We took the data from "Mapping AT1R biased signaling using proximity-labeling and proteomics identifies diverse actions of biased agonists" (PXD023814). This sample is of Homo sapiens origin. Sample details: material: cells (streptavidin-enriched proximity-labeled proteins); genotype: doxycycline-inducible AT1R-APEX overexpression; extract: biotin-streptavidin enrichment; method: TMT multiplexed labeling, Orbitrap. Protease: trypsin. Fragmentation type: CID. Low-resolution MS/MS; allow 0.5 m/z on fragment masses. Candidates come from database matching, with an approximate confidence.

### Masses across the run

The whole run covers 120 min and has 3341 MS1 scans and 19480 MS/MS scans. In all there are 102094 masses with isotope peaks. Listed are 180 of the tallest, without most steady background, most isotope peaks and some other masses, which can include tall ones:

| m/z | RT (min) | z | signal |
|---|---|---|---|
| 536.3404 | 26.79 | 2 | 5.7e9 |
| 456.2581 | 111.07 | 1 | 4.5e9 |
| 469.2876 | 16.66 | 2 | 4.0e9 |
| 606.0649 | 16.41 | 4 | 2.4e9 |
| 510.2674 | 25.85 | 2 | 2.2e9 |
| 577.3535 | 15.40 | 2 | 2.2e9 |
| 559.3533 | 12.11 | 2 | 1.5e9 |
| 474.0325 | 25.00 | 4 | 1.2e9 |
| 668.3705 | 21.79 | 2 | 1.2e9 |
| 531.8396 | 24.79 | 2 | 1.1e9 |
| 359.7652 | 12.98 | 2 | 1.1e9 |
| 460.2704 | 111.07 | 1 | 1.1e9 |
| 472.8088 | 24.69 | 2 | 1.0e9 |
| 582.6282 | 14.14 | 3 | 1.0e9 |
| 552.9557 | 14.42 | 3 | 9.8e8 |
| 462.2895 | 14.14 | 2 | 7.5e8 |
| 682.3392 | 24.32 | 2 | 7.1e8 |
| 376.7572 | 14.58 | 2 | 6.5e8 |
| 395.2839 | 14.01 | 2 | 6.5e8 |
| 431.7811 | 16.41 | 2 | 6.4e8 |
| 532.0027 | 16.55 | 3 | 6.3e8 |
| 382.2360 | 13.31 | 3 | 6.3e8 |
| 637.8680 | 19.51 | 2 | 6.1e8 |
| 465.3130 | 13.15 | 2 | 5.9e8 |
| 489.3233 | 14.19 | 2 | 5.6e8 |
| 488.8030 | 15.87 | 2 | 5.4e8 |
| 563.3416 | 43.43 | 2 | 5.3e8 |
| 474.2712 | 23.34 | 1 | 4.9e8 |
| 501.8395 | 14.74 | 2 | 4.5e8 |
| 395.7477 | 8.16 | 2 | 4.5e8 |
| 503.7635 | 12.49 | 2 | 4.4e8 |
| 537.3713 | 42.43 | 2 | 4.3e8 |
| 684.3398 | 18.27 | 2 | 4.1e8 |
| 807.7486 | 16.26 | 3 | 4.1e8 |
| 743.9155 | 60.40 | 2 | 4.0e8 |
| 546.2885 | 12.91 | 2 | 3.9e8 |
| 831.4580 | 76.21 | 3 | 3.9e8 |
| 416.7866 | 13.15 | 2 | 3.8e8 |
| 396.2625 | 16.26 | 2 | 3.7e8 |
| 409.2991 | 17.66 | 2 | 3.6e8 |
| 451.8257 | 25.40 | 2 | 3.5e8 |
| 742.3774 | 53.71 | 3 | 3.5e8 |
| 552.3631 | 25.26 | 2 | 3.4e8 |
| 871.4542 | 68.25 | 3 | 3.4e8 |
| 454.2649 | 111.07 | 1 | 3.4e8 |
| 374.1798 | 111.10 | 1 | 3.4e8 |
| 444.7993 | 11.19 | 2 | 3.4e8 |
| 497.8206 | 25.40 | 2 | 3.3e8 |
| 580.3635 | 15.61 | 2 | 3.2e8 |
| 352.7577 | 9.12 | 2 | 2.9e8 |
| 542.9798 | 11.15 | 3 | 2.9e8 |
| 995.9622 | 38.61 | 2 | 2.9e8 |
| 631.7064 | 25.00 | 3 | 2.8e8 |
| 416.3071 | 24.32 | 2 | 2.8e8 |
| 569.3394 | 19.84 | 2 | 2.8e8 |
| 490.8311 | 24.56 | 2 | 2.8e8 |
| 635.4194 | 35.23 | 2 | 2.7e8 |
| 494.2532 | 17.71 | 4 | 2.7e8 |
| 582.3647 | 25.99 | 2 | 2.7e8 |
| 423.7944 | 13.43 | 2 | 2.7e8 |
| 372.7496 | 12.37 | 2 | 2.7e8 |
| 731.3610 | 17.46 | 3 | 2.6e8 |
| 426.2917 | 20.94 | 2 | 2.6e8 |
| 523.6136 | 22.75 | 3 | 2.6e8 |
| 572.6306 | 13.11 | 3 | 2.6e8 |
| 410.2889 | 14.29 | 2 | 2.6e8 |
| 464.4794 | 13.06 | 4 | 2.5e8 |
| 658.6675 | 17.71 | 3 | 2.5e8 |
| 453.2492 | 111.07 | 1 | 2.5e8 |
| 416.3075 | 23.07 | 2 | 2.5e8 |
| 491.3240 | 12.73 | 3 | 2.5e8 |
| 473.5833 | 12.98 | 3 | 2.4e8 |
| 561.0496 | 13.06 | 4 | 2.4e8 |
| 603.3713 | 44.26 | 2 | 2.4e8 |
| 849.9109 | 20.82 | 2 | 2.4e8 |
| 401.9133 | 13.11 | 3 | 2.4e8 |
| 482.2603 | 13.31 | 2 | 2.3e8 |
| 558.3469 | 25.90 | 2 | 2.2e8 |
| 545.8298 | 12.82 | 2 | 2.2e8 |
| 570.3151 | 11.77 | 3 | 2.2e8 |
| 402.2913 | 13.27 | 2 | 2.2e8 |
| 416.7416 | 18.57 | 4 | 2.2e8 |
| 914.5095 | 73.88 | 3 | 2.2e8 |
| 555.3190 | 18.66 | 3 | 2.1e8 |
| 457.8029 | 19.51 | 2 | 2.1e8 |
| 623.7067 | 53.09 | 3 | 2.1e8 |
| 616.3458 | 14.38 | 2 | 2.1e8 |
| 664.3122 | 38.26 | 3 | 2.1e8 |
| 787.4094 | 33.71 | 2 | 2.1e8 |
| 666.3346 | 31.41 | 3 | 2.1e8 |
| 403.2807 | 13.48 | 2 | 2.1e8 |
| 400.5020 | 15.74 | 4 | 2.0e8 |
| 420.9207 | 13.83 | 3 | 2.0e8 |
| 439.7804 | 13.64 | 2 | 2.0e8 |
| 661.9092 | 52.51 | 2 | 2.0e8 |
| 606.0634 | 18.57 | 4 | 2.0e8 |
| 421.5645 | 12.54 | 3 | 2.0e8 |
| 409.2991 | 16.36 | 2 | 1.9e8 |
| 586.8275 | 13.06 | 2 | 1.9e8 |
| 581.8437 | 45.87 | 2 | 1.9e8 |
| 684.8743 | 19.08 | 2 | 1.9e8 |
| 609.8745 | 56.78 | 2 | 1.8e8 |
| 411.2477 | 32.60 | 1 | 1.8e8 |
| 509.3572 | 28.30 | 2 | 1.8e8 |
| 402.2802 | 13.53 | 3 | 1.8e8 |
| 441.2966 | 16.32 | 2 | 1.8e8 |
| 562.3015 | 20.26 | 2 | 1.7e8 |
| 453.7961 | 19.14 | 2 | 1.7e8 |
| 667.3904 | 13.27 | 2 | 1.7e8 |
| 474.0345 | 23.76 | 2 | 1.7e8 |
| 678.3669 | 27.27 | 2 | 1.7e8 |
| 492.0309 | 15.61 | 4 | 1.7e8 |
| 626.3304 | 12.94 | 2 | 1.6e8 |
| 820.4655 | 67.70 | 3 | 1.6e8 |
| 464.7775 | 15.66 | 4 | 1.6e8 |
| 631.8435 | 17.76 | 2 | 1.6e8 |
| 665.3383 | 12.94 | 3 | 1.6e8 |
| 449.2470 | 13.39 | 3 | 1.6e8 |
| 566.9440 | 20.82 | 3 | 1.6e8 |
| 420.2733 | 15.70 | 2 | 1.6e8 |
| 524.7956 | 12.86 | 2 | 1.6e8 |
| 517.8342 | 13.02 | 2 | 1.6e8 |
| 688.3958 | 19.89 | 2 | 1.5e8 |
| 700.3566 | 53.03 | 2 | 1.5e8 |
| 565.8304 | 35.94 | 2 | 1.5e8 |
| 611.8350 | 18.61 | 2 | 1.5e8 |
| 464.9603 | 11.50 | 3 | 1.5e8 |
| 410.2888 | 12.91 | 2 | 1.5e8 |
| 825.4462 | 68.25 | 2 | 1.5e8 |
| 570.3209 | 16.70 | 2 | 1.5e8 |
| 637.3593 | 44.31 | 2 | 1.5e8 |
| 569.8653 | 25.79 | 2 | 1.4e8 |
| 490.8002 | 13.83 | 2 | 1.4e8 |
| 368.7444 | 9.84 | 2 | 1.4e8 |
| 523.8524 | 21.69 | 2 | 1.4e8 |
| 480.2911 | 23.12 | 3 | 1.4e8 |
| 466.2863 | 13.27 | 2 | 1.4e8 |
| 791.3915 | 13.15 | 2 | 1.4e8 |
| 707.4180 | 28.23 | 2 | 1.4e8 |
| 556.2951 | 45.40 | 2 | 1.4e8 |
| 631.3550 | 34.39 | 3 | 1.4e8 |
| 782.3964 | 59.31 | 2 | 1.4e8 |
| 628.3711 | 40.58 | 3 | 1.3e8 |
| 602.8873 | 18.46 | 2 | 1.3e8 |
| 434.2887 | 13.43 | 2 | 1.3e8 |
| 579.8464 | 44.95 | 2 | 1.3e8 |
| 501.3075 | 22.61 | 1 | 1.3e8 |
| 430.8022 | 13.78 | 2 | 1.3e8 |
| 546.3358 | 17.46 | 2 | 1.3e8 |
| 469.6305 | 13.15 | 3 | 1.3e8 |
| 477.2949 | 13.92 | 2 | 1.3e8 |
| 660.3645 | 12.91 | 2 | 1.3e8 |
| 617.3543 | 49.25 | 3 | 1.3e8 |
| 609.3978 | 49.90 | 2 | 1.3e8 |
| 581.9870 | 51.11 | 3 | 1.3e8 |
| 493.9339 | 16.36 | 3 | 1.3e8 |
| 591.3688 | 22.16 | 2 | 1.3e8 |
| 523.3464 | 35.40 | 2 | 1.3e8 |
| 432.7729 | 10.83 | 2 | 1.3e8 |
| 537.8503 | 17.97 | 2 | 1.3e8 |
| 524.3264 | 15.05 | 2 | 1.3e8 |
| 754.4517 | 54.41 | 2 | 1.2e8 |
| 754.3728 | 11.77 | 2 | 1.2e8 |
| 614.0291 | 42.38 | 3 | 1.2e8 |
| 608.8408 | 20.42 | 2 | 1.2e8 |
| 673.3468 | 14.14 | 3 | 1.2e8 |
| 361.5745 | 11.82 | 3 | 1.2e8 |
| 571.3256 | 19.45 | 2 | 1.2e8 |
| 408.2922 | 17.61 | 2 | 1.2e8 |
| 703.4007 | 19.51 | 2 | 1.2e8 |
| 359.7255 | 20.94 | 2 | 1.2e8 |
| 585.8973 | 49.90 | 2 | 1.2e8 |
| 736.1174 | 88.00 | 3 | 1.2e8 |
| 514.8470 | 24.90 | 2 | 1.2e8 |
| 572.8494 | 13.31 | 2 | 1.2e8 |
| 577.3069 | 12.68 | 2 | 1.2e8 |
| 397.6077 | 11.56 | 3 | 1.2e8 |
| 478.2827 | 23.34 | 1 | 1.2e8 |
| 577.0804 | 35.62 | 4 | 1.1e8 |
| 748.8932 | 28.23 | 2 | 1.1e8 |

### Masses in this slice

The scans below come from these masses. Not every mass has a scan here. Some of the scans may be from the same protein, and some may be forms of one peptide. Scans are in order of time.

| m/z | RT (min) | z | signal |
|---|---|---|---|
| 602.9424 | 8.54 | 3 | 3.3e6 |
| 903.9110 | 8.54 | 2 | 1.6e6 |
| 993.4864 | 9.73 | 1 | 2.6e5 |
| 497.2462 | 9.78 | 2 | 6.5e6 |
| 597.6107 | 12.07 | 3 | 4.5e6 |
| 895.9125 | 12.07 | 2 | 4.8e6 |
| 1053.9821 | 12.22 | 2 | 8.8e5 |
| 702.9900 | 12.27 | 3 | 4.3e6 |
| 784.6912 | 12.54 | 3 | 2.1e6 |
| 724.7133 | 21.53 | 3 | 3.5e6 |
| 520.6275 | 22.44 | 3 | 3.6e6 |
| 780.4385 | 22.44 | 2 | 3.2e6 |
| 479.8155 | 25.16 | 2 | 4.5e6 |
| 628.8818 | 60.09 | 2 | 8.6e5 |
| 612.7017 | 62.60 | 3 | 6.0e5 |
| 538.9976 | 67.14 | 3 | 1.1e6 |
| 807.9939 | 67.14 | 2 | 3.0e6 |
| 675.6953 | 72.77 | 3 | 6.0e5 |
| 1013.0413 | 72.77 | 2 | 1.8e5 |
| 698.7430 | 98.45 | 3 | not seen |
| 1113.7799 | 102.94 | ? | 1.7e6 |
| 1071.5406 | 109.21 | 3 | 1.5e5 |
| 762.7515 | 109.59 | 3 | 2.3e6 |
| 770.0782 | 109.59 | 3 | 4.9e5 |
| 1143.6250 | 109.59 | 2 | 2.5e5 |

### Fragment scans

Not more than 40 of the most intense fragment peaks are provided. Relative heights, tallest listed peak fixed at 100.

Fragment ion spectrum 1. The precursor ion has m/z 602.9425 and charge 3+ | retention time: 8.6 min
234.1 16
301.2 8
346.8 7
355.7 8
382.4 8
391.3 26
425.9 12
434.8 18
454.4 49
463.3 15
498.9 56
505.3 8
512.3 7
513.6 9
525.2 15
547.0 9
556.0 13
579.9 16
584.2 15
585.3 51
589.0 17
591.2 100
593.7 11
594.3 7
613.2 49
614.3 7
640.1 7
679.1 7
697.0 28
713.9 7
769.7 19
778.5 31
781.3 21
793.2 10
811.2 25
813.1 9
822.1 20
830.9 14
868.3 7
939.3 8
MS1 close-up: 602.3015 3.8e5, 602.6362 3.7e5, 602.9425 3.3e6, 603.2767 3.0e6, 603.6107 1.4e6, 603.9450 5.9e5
ID: [+229.1629]-APNTPASGANGDGSM[+15.9949]SQ - 99%
Peak labels:
498.9 → b9(2+)
454.4 → b8-H2O(2+)
613.2 → b4
778.5 → b15-H2O(2+)
697.0 → y7
391.3 → b6(2+)
811.2 → y8
781.3 → b6
434.8 → b7(2+)
234.1 → y2
463.3 → b8(2+)
584.2 → b11(2+)
525.2 → y5
830.9 → b16(2+)
556.0 → b10(2+)
355.7 → b5(2+)
939.3 → y10
301.2 → b1
679.1 → y7-H2O
640.1 → y6
713.9 → b14(2+)
512.3 → b3
614.3 → b4+i
868.3 → b7

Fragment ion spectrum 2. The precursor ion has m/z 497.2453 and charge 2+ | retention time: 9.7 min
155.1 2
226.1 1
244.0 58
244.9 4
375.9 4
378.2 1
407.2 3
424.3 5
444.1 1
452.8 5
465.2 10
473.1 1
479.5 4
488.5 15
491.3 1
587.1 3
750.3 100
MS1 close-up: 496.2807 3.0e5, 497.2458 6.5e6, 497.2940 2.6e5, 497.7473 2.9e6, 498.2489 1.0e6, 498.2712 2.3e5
ID: [+229.1629]-DQNYPGA - 98%
Peak labels:
750.3 → b4
244.0 → y3
488.5 → precursor-H2O(2+)
587.1 → b3
407.2 → y4
473.1 → b2
226.1 → y3-H2O

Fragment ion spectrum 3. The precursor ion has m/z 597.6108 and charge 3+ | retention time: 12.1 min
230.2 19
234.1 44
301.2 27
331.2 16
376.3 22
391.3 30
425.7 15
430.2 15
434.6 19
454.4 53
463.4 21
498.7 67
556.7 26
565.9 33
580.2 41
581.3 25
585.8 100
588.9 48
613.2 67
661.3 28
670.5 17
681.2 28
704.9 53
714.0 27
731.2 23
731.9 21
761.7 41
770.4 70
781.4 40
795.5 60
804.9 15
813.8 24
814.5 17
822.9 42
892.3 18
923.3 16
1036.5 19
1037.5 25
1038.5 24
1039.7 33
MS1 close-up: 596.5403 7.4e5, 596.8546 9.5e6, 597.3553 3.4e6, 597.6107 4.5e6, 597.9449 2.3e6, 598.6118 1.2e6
Relative to scan 1, the neutral mass is about 16.00 Da lighter. Shared peaks include that scan's b1, b4, b6, b8(2+), b9(2+), b14(2+) and y2. Shifted by that mass, divided by the ion's charge: that scan's b16(2+) to 822.9, y7 to 681.2, y10 to 923.3.
ID: [+229.1629]-APNTPASGANGDGSMSQ - 90%
Peak labels:
770.4 → b15-H2O(2+)
613.2 → b4
498.7 → b9(2+)
704.9 → b14-H2O(2+)
454.4 → b8-H2O(2+)
234.1 → y2
822.9 → b16(2+)
781.4 → b6
661.3 → b13-H2O(2+)
681.2 → y7
714.0 → b14(2+)
301.2 → b1
813.8 → b16-H2O(2+)
463.4 → b8(2+)
670.5 → b13(2+)
923.3 → y10

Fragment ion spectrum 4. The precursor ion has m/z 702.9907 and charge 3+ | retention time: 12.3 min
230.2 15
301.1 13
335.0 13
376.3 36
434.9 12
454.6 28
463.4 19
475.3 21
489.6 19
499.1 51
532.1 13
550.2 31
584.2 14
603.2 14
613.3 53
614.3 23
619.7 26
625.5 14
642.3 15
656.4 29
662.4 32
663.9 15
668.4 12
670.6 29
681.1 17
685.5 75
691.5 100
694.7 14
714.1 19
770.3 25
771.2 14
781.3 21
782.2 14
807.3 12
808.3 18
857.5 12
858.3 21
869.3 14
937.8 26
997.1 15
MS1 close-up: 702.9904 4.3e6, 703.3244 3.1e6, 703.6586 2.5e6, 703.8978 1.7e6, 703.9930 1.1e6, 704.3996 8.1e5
Relative to scan 3, this peptide measures about 316.14 Da heavier. The peaks in common include scan 3's b1, b4, b6, b13(2+) and b14(2+). Moved by the same mass: that scan's y2 to 550.2 (y5 here).
ID: [+229.1629]-APNTPASGANGDGSMSQTQS - 90%
Peak labels:
613.3 → b4
550.2 → y5
670.6 → b13(2+)
937.8 → b18(2+)
770.3 → b15-H2O(2+)
614.3 → b4+i
781.3 → b6
714.1 → b14(2+)
808.3 → y8-NH3
681.1 → y6
584.2 → b11(2+)
301.1 → b1
335.0 → y3
807.3 → y8-H2O

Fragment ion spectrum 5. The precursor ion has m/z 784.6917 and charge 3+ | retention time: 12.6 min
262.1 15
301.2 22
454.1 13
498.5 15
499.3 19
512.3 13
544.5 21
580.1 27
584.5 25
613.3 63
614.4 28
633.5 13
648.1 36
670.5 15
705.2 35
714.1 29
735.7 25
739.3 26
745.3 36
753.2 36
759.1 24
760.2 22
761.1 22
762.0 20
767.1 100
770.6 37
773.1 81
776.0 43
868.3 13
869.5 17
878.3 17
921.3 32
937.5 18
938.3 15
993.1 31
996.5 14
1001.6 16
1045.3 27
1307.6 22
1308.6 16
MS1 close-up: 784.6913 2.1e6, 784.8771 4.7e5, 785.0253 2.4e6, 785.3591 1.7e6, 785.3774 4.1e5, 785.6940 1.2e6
Relative to scan 4, the neutral mass is about 245.10 Da heavier. The peaks in common include that scan's b1, b4, b11(2+), b13(2+), b14(2+) and b18(2+). Shifted by that mass: that scan's y3 to 580.1 (y6 here).
ID: [+229.1629]-APNTPASGANGDGSMSQTQSGST - 90%
Peak labels:
613.3 → b4
770.6 → b15-H2O(2+)
714.1 → b14(2+)
614.4 → b4+i
1045.3 → b20(2+)
580.1 → y6
584.5 → b11(2+)
301.2 → b1
937.5 → b18(2+)
1001.6 → b19(2+)
670.5 → b13(2+)
996.5 → b9
868.3 → b7
512.3 → b3

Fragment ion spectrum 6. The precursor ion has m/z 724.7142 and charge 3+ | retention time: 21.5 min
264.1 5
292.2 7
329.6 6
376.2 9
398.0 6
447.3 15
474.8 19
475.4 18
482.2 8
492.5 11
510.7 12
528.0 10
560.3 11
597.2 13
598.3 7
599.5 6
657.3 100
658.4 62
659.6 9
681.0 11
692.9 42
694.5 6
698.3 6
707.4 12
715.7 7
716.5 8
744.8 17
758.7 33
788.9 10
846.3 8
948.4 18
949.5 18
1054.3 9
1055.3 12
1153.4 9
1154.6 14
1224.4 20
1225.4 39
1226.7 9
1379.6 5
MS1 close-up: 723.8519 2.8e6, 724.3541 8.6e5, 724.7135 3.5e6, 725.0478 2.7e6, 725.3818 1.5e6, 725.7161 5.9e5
ID: [+42.0106]-ARPDDEEGAAVAPGHPLAK[+229.1629] - 99%
Peak labels:
657.3 → y4
758.7 → b15(2+)
1224.4 → b12
474.8 → y7(2+)
948.4 → y7
447.3 → y2
597.2 → b5
510.7 → y8(2+)
492.5 → b9(2+)
560.3 → y3
788.9 → y14(2+)
528.0 → b10(2+)
376.2 → y1
1153.4 → b11
1054.3 → b10
482.2 → b4
846.3 → y15(2+)
598.3 → b5+i
599.5 → b18(3+)
329.6 → y4(2+)
698.3 → a6
398.0 → y5(2+)

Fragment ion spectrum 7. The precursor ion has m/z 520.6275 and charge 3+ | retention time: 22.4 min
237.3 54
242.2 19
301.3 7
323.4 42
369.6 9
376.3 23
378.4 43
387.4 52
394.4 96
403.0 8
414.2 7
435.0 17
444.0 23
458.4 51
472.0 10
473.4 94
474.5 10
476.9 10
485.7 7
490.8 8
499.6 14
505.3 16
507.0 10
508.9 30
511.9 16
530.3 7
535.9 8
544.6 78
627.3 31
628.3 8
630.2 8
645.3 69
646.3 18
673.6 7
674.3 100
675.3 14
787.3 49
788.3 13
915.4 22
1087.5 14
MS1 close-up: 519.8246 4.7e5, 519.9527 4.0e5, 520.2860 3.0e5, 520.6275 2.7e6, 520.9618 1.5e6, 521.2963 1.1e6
ID: [+229.1629]-ESVELQN[+0.9840]GPK[+229.1629] - 99%
Peak labels:
674.3 → b4
394.4 → b5(2+)
473.4 → y2
544.6 → b8(2+)
645.3 → y4
237.3 → y2(2+)
387.4 → y5(2+)
458.4 → b6(2+)
787.3 → b5
323.4 → y4(2+)
627.3 → y4-H2O
376.3 → y1
444.0 → y6(2+)
915.4 → b6
646.3 → y4+i
675.3 → b4+i
1087.5 → b8
788.3 → b5+i
507.0 → b7-H2O(2+)
474.5 → y2+i
530.3 → y3

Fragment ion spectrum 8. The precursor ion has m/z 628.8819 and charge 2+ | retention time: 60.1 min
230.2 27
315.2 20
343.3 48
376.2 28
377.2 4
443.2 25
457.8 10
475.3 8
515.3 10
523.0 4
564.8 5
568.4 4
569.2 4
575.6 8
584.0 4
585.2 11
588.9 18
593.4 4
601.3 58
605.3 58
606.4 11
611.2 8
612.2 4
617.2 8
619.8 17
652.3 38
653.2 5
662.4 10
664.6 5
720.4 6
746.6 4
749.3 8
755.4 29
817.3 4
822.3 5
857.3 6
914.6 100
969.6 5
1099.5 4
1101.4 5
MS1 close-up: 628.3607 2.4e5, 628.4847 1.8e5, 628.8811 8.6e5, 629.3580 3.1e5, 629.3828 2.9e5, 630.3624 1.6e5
ID: [+229.1629]-LPPDGLFLR - 99%
Peak labels:
914.6 → y8
605.3 → y5
343.3 → b1
652.3 → b4
315.2 → a1
619.8 → precursor-H2O(2+)
606.4 → y5+i
457.8 → y8(2+)
720.4 → y6
969.6 → b7
653.2 → b4+i

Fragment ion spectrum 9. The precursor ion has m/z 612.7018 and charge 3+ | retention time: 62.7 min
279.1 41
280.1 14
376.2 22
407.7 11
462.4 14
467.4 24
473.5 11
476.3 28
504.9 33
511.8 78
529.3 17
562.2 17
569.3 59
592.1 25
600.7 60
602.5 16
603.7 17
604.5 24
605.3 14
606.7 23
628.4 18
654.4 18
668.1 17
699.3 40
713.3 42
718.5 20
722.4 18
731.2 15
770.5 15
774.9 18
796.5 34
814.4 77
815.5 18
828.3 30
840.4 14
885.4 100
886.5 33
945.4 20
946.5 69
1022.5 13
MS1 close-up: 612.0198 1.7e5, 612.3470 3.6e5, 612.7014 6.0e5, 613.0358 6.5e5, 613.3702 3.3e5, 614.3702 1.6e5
ID: [+229.1629]-SLLGLTHGEAVQLLR - 99%
Peak labels:
885.4 → y8
511.8 → y9(2+)
814.4 → b6
569.3 → b9(2+)
713.3 → b5
699.3 → y6
504.9 → b8(2+)
886.5 → y8+i
828.3 → y7
476.3 → b7(2+)
467.4 → b7-H2O(2+)
606.7 → precursor-H2O(3+)
718.5 → b12(2+)
774.9 → b13(2+)
815.5 → b6+i
628.4 → y5
654.4 → b11(2+)
562.2 → y10(2+)
529.3 → y4
1022.5 → y9

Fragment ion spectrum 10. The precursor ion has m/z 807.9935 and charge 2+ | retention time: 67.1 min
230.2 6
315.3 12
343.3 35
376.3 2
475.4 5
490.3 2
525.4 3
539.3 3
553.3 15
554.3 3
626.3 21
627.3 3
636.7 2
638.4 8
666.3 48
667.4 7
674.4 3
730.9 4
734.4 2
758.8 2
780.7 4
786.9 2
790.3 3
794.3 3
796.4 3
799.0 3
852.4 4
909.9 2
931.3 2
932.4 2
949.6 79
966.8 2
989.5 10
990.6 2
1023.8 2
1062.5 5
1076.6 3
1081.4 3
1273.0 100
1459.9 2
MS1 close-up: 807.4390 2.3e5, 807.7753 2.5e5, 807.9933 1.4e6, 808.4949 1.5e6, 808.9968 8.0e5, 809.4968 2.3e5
ID: [+229.1629]-LPLLPPESPGPLR - 99%
Peak labels:
1273.0 → y12
949.6 → y9
666.3 → b4
343.3 → b1
626.3 → y6
553.3 → b3
315.3 → a1
989.5 → b7
638.4 → a4
667.4 → b4+i
475.4 → y9(2+)
1062.5 → y10
852.4 → y8
539.3 → y5
1076.6 → b8
627.3 → y6+i
799.0 → precursor-H2O(2+)
525.4 → a3
554.3 → b3+i
932.4 → y9-NH3
636.7 → y12(2+)
931.3 → y9-H2O
990.6 → b7+i

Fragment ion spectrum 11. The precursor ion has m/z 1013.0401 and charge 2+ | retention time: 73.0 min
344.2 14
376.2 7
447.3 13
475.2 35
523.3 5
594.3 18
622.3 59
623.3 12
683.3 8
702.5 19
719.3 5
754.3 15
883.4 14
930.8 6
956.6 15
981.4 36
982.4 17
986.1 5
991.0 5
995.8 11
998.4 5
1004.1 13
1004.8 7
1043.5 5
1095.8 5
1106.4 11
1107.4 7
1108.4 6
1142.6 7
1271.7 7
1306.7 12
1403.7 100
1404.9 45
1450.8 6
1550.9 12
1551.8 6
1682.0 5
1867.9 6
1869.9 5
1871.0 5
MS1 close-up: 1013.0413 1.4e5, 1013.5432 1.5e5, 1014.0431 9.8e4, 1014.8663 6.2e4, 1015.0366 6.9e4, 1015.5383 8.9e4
ID: [+229.1629]-NMFPPNLVEAC[+57.0215]FK[+229.1629] - 99%
Peak labels:
1403.7 → y10
622.3 → b3
1404.9 → y10+i
475.2 → b2
702.5 → y10(2+)
594.3 → a3
982.4 → y6
754.3 → y4
344.2 → b1
883.4 → y5
1004.1 → precursor-H2O(2+)
447.3 → a2
623.3 → b3+i
1550.9 → y11
1306.7 → y9
683.3 → y3
376.2 → y1
1271.7 → b9
1142.6 → b8
1551.8 → y11+i
1043.5 → b7
719.3 → b4
1682.0 → y12
523.3 → y2

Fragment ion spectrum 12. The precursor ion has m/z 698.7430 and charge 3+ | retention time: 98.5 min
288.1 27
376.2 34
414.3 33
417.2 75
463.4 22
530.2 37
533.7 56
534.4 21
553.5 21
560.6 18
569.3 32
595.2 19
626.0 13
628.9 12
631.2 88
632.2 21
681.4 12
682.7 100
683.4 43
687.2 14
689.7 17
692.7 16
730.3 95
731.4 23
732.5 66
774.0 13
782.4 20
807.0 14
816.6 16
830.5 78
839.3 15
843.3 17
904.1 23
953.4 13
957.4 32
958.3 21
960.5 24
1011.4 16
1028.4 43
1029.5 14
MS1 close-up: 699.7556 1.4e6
ID: [+229.1629]-ALPGDVGNLANLVTLELR - 99%
Peak labels:
682.7 → b12(2+)
730.3 → y6
631.2 → y5
830.5 → b15-H2O(2+)
417.2 → y3
732.5 → b13(2+)
533.7 → b9(2+)
1028.4 → y9
530.2 → y4
414.3 → b2
957.4 → y8
569.3 → b10(2+)
288.1 → y2
960.5 → b17(2+)
731.4 → y6+i
904.1 → b16(2+)
632.2 → y5+i
958.3 → y8+i
782.4 → b6
1011.4 → y9-NH3
692.7 → precursor-H2O(3+)
839.3 → b7 or b15(2+)
1029.5 → y9+i
953.4 → b8
774.0 → b14-H2O(2+)
628.9 → y11(2+)

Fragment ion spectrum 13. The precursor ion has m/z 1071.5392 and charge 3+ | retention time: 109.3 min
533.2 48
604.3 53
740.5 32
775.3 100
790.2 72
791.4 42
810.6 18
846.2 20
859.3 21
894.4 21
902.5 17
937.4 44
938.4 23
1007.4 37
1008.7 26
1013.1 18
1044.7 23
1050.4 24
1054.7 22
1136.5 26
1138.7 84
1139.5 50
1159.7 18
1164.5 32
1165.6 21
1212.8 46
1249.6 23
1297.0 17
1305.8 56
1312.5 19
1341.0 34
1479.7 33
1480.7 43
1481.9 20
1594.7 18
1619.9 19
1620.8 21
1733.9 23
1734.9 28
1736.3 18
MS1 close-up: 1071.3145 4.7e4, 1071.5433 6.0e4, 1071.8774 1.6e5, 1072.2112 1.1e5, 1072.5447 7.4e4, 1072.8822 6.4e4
ID: [+229.1629]-TSDFTLLELNNAANPAFNLFWAGWDR - 99%
Peak labels:
1138.7 → b19(2+)
790.2 → y6
604.3 → y5
533.2 → y4 or b3
937.4 → y7
791.4 → y6+i
1007.4 → b7
1341.0 → y23(2+) or b22(2+)
1479.7 → y12
1164.5 → y9
740.5 → y12(2+)
1734.9 → b14+i
1136.5 → b8
1050.4 → y8
938.4 → y7+i
1733.9 → b14
1249.6 → b9
1165.6 → y9+i
894.4 → b6
1620.8 → b13+i
1619.9 → b13
810.6 → b13(2+)

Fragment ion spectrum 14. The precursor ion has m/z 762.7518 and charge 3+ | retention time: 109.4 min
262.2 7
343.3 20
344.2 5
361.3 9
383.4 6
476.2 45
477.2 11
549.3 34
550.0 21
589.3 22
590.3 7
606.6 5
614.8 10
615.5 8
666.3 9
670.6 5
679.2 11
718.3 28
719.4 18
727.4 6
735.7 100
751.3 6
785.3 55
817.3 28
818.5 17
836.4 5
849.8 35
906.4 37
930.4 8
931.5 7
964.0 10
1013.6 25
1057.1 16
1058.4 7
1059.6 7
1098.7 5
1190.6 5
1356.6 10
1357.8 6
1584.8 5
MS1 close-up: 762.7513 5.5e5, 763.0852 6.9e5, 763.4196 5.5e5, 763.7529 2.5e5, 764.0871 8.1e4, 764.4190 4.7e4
ID: [+229.1629]-LPPEVANFMQLVELDVSR - 99%
Peak labels:
735.7 → b11(2+)
785.3 → b12(2+)
476.2 → y4
906.4 → b14(2+)
849.8 → b13(2+)
549.3 → b8(2+)
718.3 → y6
817.3 → y7
589.3 → y5
343.3 → b1
818.5 → y7+i
477.2 → y4+i
679.2 → b10(2+)
614.8 → b9(2+)
1356.6 → b10
361.3 → y3
666.3 → b4
930.4 → y8
590.3 → y5+i
262.2 → y2
1058.4 → y9
1357.8 → b10+i
836.4 → b6

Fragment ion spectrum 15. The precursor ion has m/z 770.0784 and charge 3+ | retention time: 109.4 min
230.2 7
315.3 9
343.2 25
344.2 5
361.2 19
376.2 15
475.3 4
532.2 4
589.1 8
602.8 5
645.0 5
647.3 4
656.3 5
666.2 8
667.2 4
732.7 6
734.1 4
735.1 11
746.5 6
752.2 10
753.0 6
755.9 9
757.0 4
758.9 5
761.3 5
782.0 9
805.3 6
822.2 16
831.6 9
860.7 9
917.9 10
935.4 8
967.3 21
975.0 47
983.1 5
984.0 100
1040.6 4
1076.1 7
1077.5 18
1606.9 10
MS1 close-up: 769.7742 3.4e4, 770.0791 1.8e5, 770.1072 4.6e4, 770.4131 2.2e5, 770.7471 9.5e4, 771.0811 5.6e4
ID: [+229.1629]-LPPEVANFMQLVELDVSR plus a sodium ion in place of a proton (+21.982 Da), site not determined - 40%; else another sequence or form - 60%
Peak labels:
984.0 → y17(2+)
343.2 → b1
361.2 → y3
822.2 → y14(2+) or y7-NH3
735.1 → b11(2+)
860.7 → b13(2+)
315.3 → a1
935.4 → y8-NH3 or y16(2+)
589.1 → y5
666.2 → b4
667.2 → b4+i

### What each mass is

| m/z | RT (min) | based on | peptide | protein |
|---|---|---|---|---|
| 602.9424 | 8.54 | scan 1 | [+229.1629]-APNTPASGANGDGSM[+15.9949]SQ | Protease 1 (P15636) of Achromobacter lyticus, a contaminant |
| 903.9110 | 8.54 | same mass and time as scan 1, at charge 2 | [+229.1629]-APNTPASGANGDGSM[+15.9949]SQ | Protease 1 (P15636) of Achromobacter lyticus, a contaminant |
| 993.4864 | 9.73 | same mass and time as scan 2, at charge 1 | [+229.1629]-DQNYPGA | Protease 1 (P15636) of Achromobacter lyticus, a contaminant |
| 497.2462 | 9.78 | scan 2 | [+229.1629]-DQNYPGA | Protease 1 (P15636) of Achromobacter lyticus, a contaminant |
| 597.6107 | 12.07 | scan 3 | [+229.1629]-APNTPASGANGDGSMSQ | Protease 1 (P15636) of Achromobacter lyticus, a contaminant |
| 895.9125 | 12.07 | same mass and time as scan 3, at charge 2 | [+229.1629]-APNTPASGANGDGSMSQ | Protease 1 (P15636) of Achromobacter lyticus, a contaminant |
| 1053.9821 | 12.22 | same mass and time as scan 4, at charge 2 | [+229.1629]-APNTPASGANGDGSMSQTQS | Protease 1 (P15636) of Achromobacter lyticus, a contaminant |
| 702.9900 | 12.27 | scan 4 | [+229.1629]-APNTPASGANGDGSMSQTQS | Protease 1 (P15636) of Achromobacter lyticus, a contaminant |
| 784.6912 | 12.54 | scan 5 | [+229.1629]-APNTPASGANGDGSMSQTQSGST | Protease 1 (P15636) of Achromobacter lyticus, a contaminant |
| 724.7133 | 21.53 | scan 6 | [+42.0106]-ARPDDEEGAAVAPGHPLAK[+229.1629] | FLVCR1 |
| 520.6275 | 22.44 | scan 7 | [+229.1629]-ESVELQN[+0.9840]GPK[+229.1629] | FLVCR1 |
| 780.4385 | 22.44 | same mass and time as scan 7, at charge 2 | [+229.1629]-ESVELQN[+0.9840]GPK[+229.1629] | FLVCR1 |
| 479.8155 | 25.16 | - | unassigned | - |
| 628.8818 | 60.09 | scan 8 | [+229.1629]-LPPDGLFLR | LRFN1 |
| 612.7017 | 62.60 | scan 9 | [+229.1629]-SLLGLTHGEAVQLLR | SCRIB |
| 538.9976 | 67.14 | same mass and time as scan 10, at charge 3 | [+229.1629]-LPLLPPESPGPLR | SCRIB |
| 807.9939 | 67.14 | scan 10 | [+229.1629]-LPLLPPESPGPLR | SCRIB |
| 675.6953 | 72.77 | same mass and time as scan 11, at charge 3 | [+229.1629]-NMFPPNLVEAC[+57.0215]FK[+229.1629] | SLC1A3 (or a close relative) |
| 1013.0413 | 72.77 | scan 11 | [+229.1629]-NMFPPNLVEAC[+57.0215]FK[+229.1629] | SLC1A3 (or a close relative) |
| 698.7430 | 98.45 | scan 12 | [+229.1629]-ALPGDVGNLANLVTLELR | SCRIB |
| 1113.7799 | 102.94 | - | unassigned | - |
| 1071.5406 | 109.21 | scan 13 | [+229.1629]-TSDFTLLELNNAANPAFNLFWAGWDR | Protease 1 (P15636) of Achromobacter lyticus, a contaminant |
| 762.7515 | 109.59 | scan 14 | [+229.1629]-LPPEVANFMQLVELDVSR | SCRIB |
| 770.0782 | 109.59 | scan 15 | [+229.1629]-LPPEVANFMQLVELDVSR and a sodium ion in place of a proton (+21.982 Da), position not fixed by the fragments (only a guess) | SCRIB, if the peptide is right |
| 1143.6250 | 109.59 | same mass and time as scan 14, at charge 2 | [+229.1629]-LPPEVANFMQLVELDVSR | SCRIB |

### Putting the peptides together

- Scans 1, 2, 3, 4, 5 and 13: 5 peptides of Protease 1 (P15636, Achromobacter lyticus), a common contaminant. These scans cover residues 287-309, 316-341 and 343-349 of its 653 residues.
- Scans 6 and 7: 2 peptides of Choline/ethanolamine transporter FLVCR1 (FLVCR1, Q9Y5Y0). These scans cover residues 2-20 and 34-43 of its 555 residues.
- Scans 9, 10, 12 and 14: 4 peptides of Protein scribble homolog (SCRIB, Q14160). These scans cover residues 74-91, 142-159, 846-858 and 1164-1178 of its 1655 residues. Scan 15 may belong here too.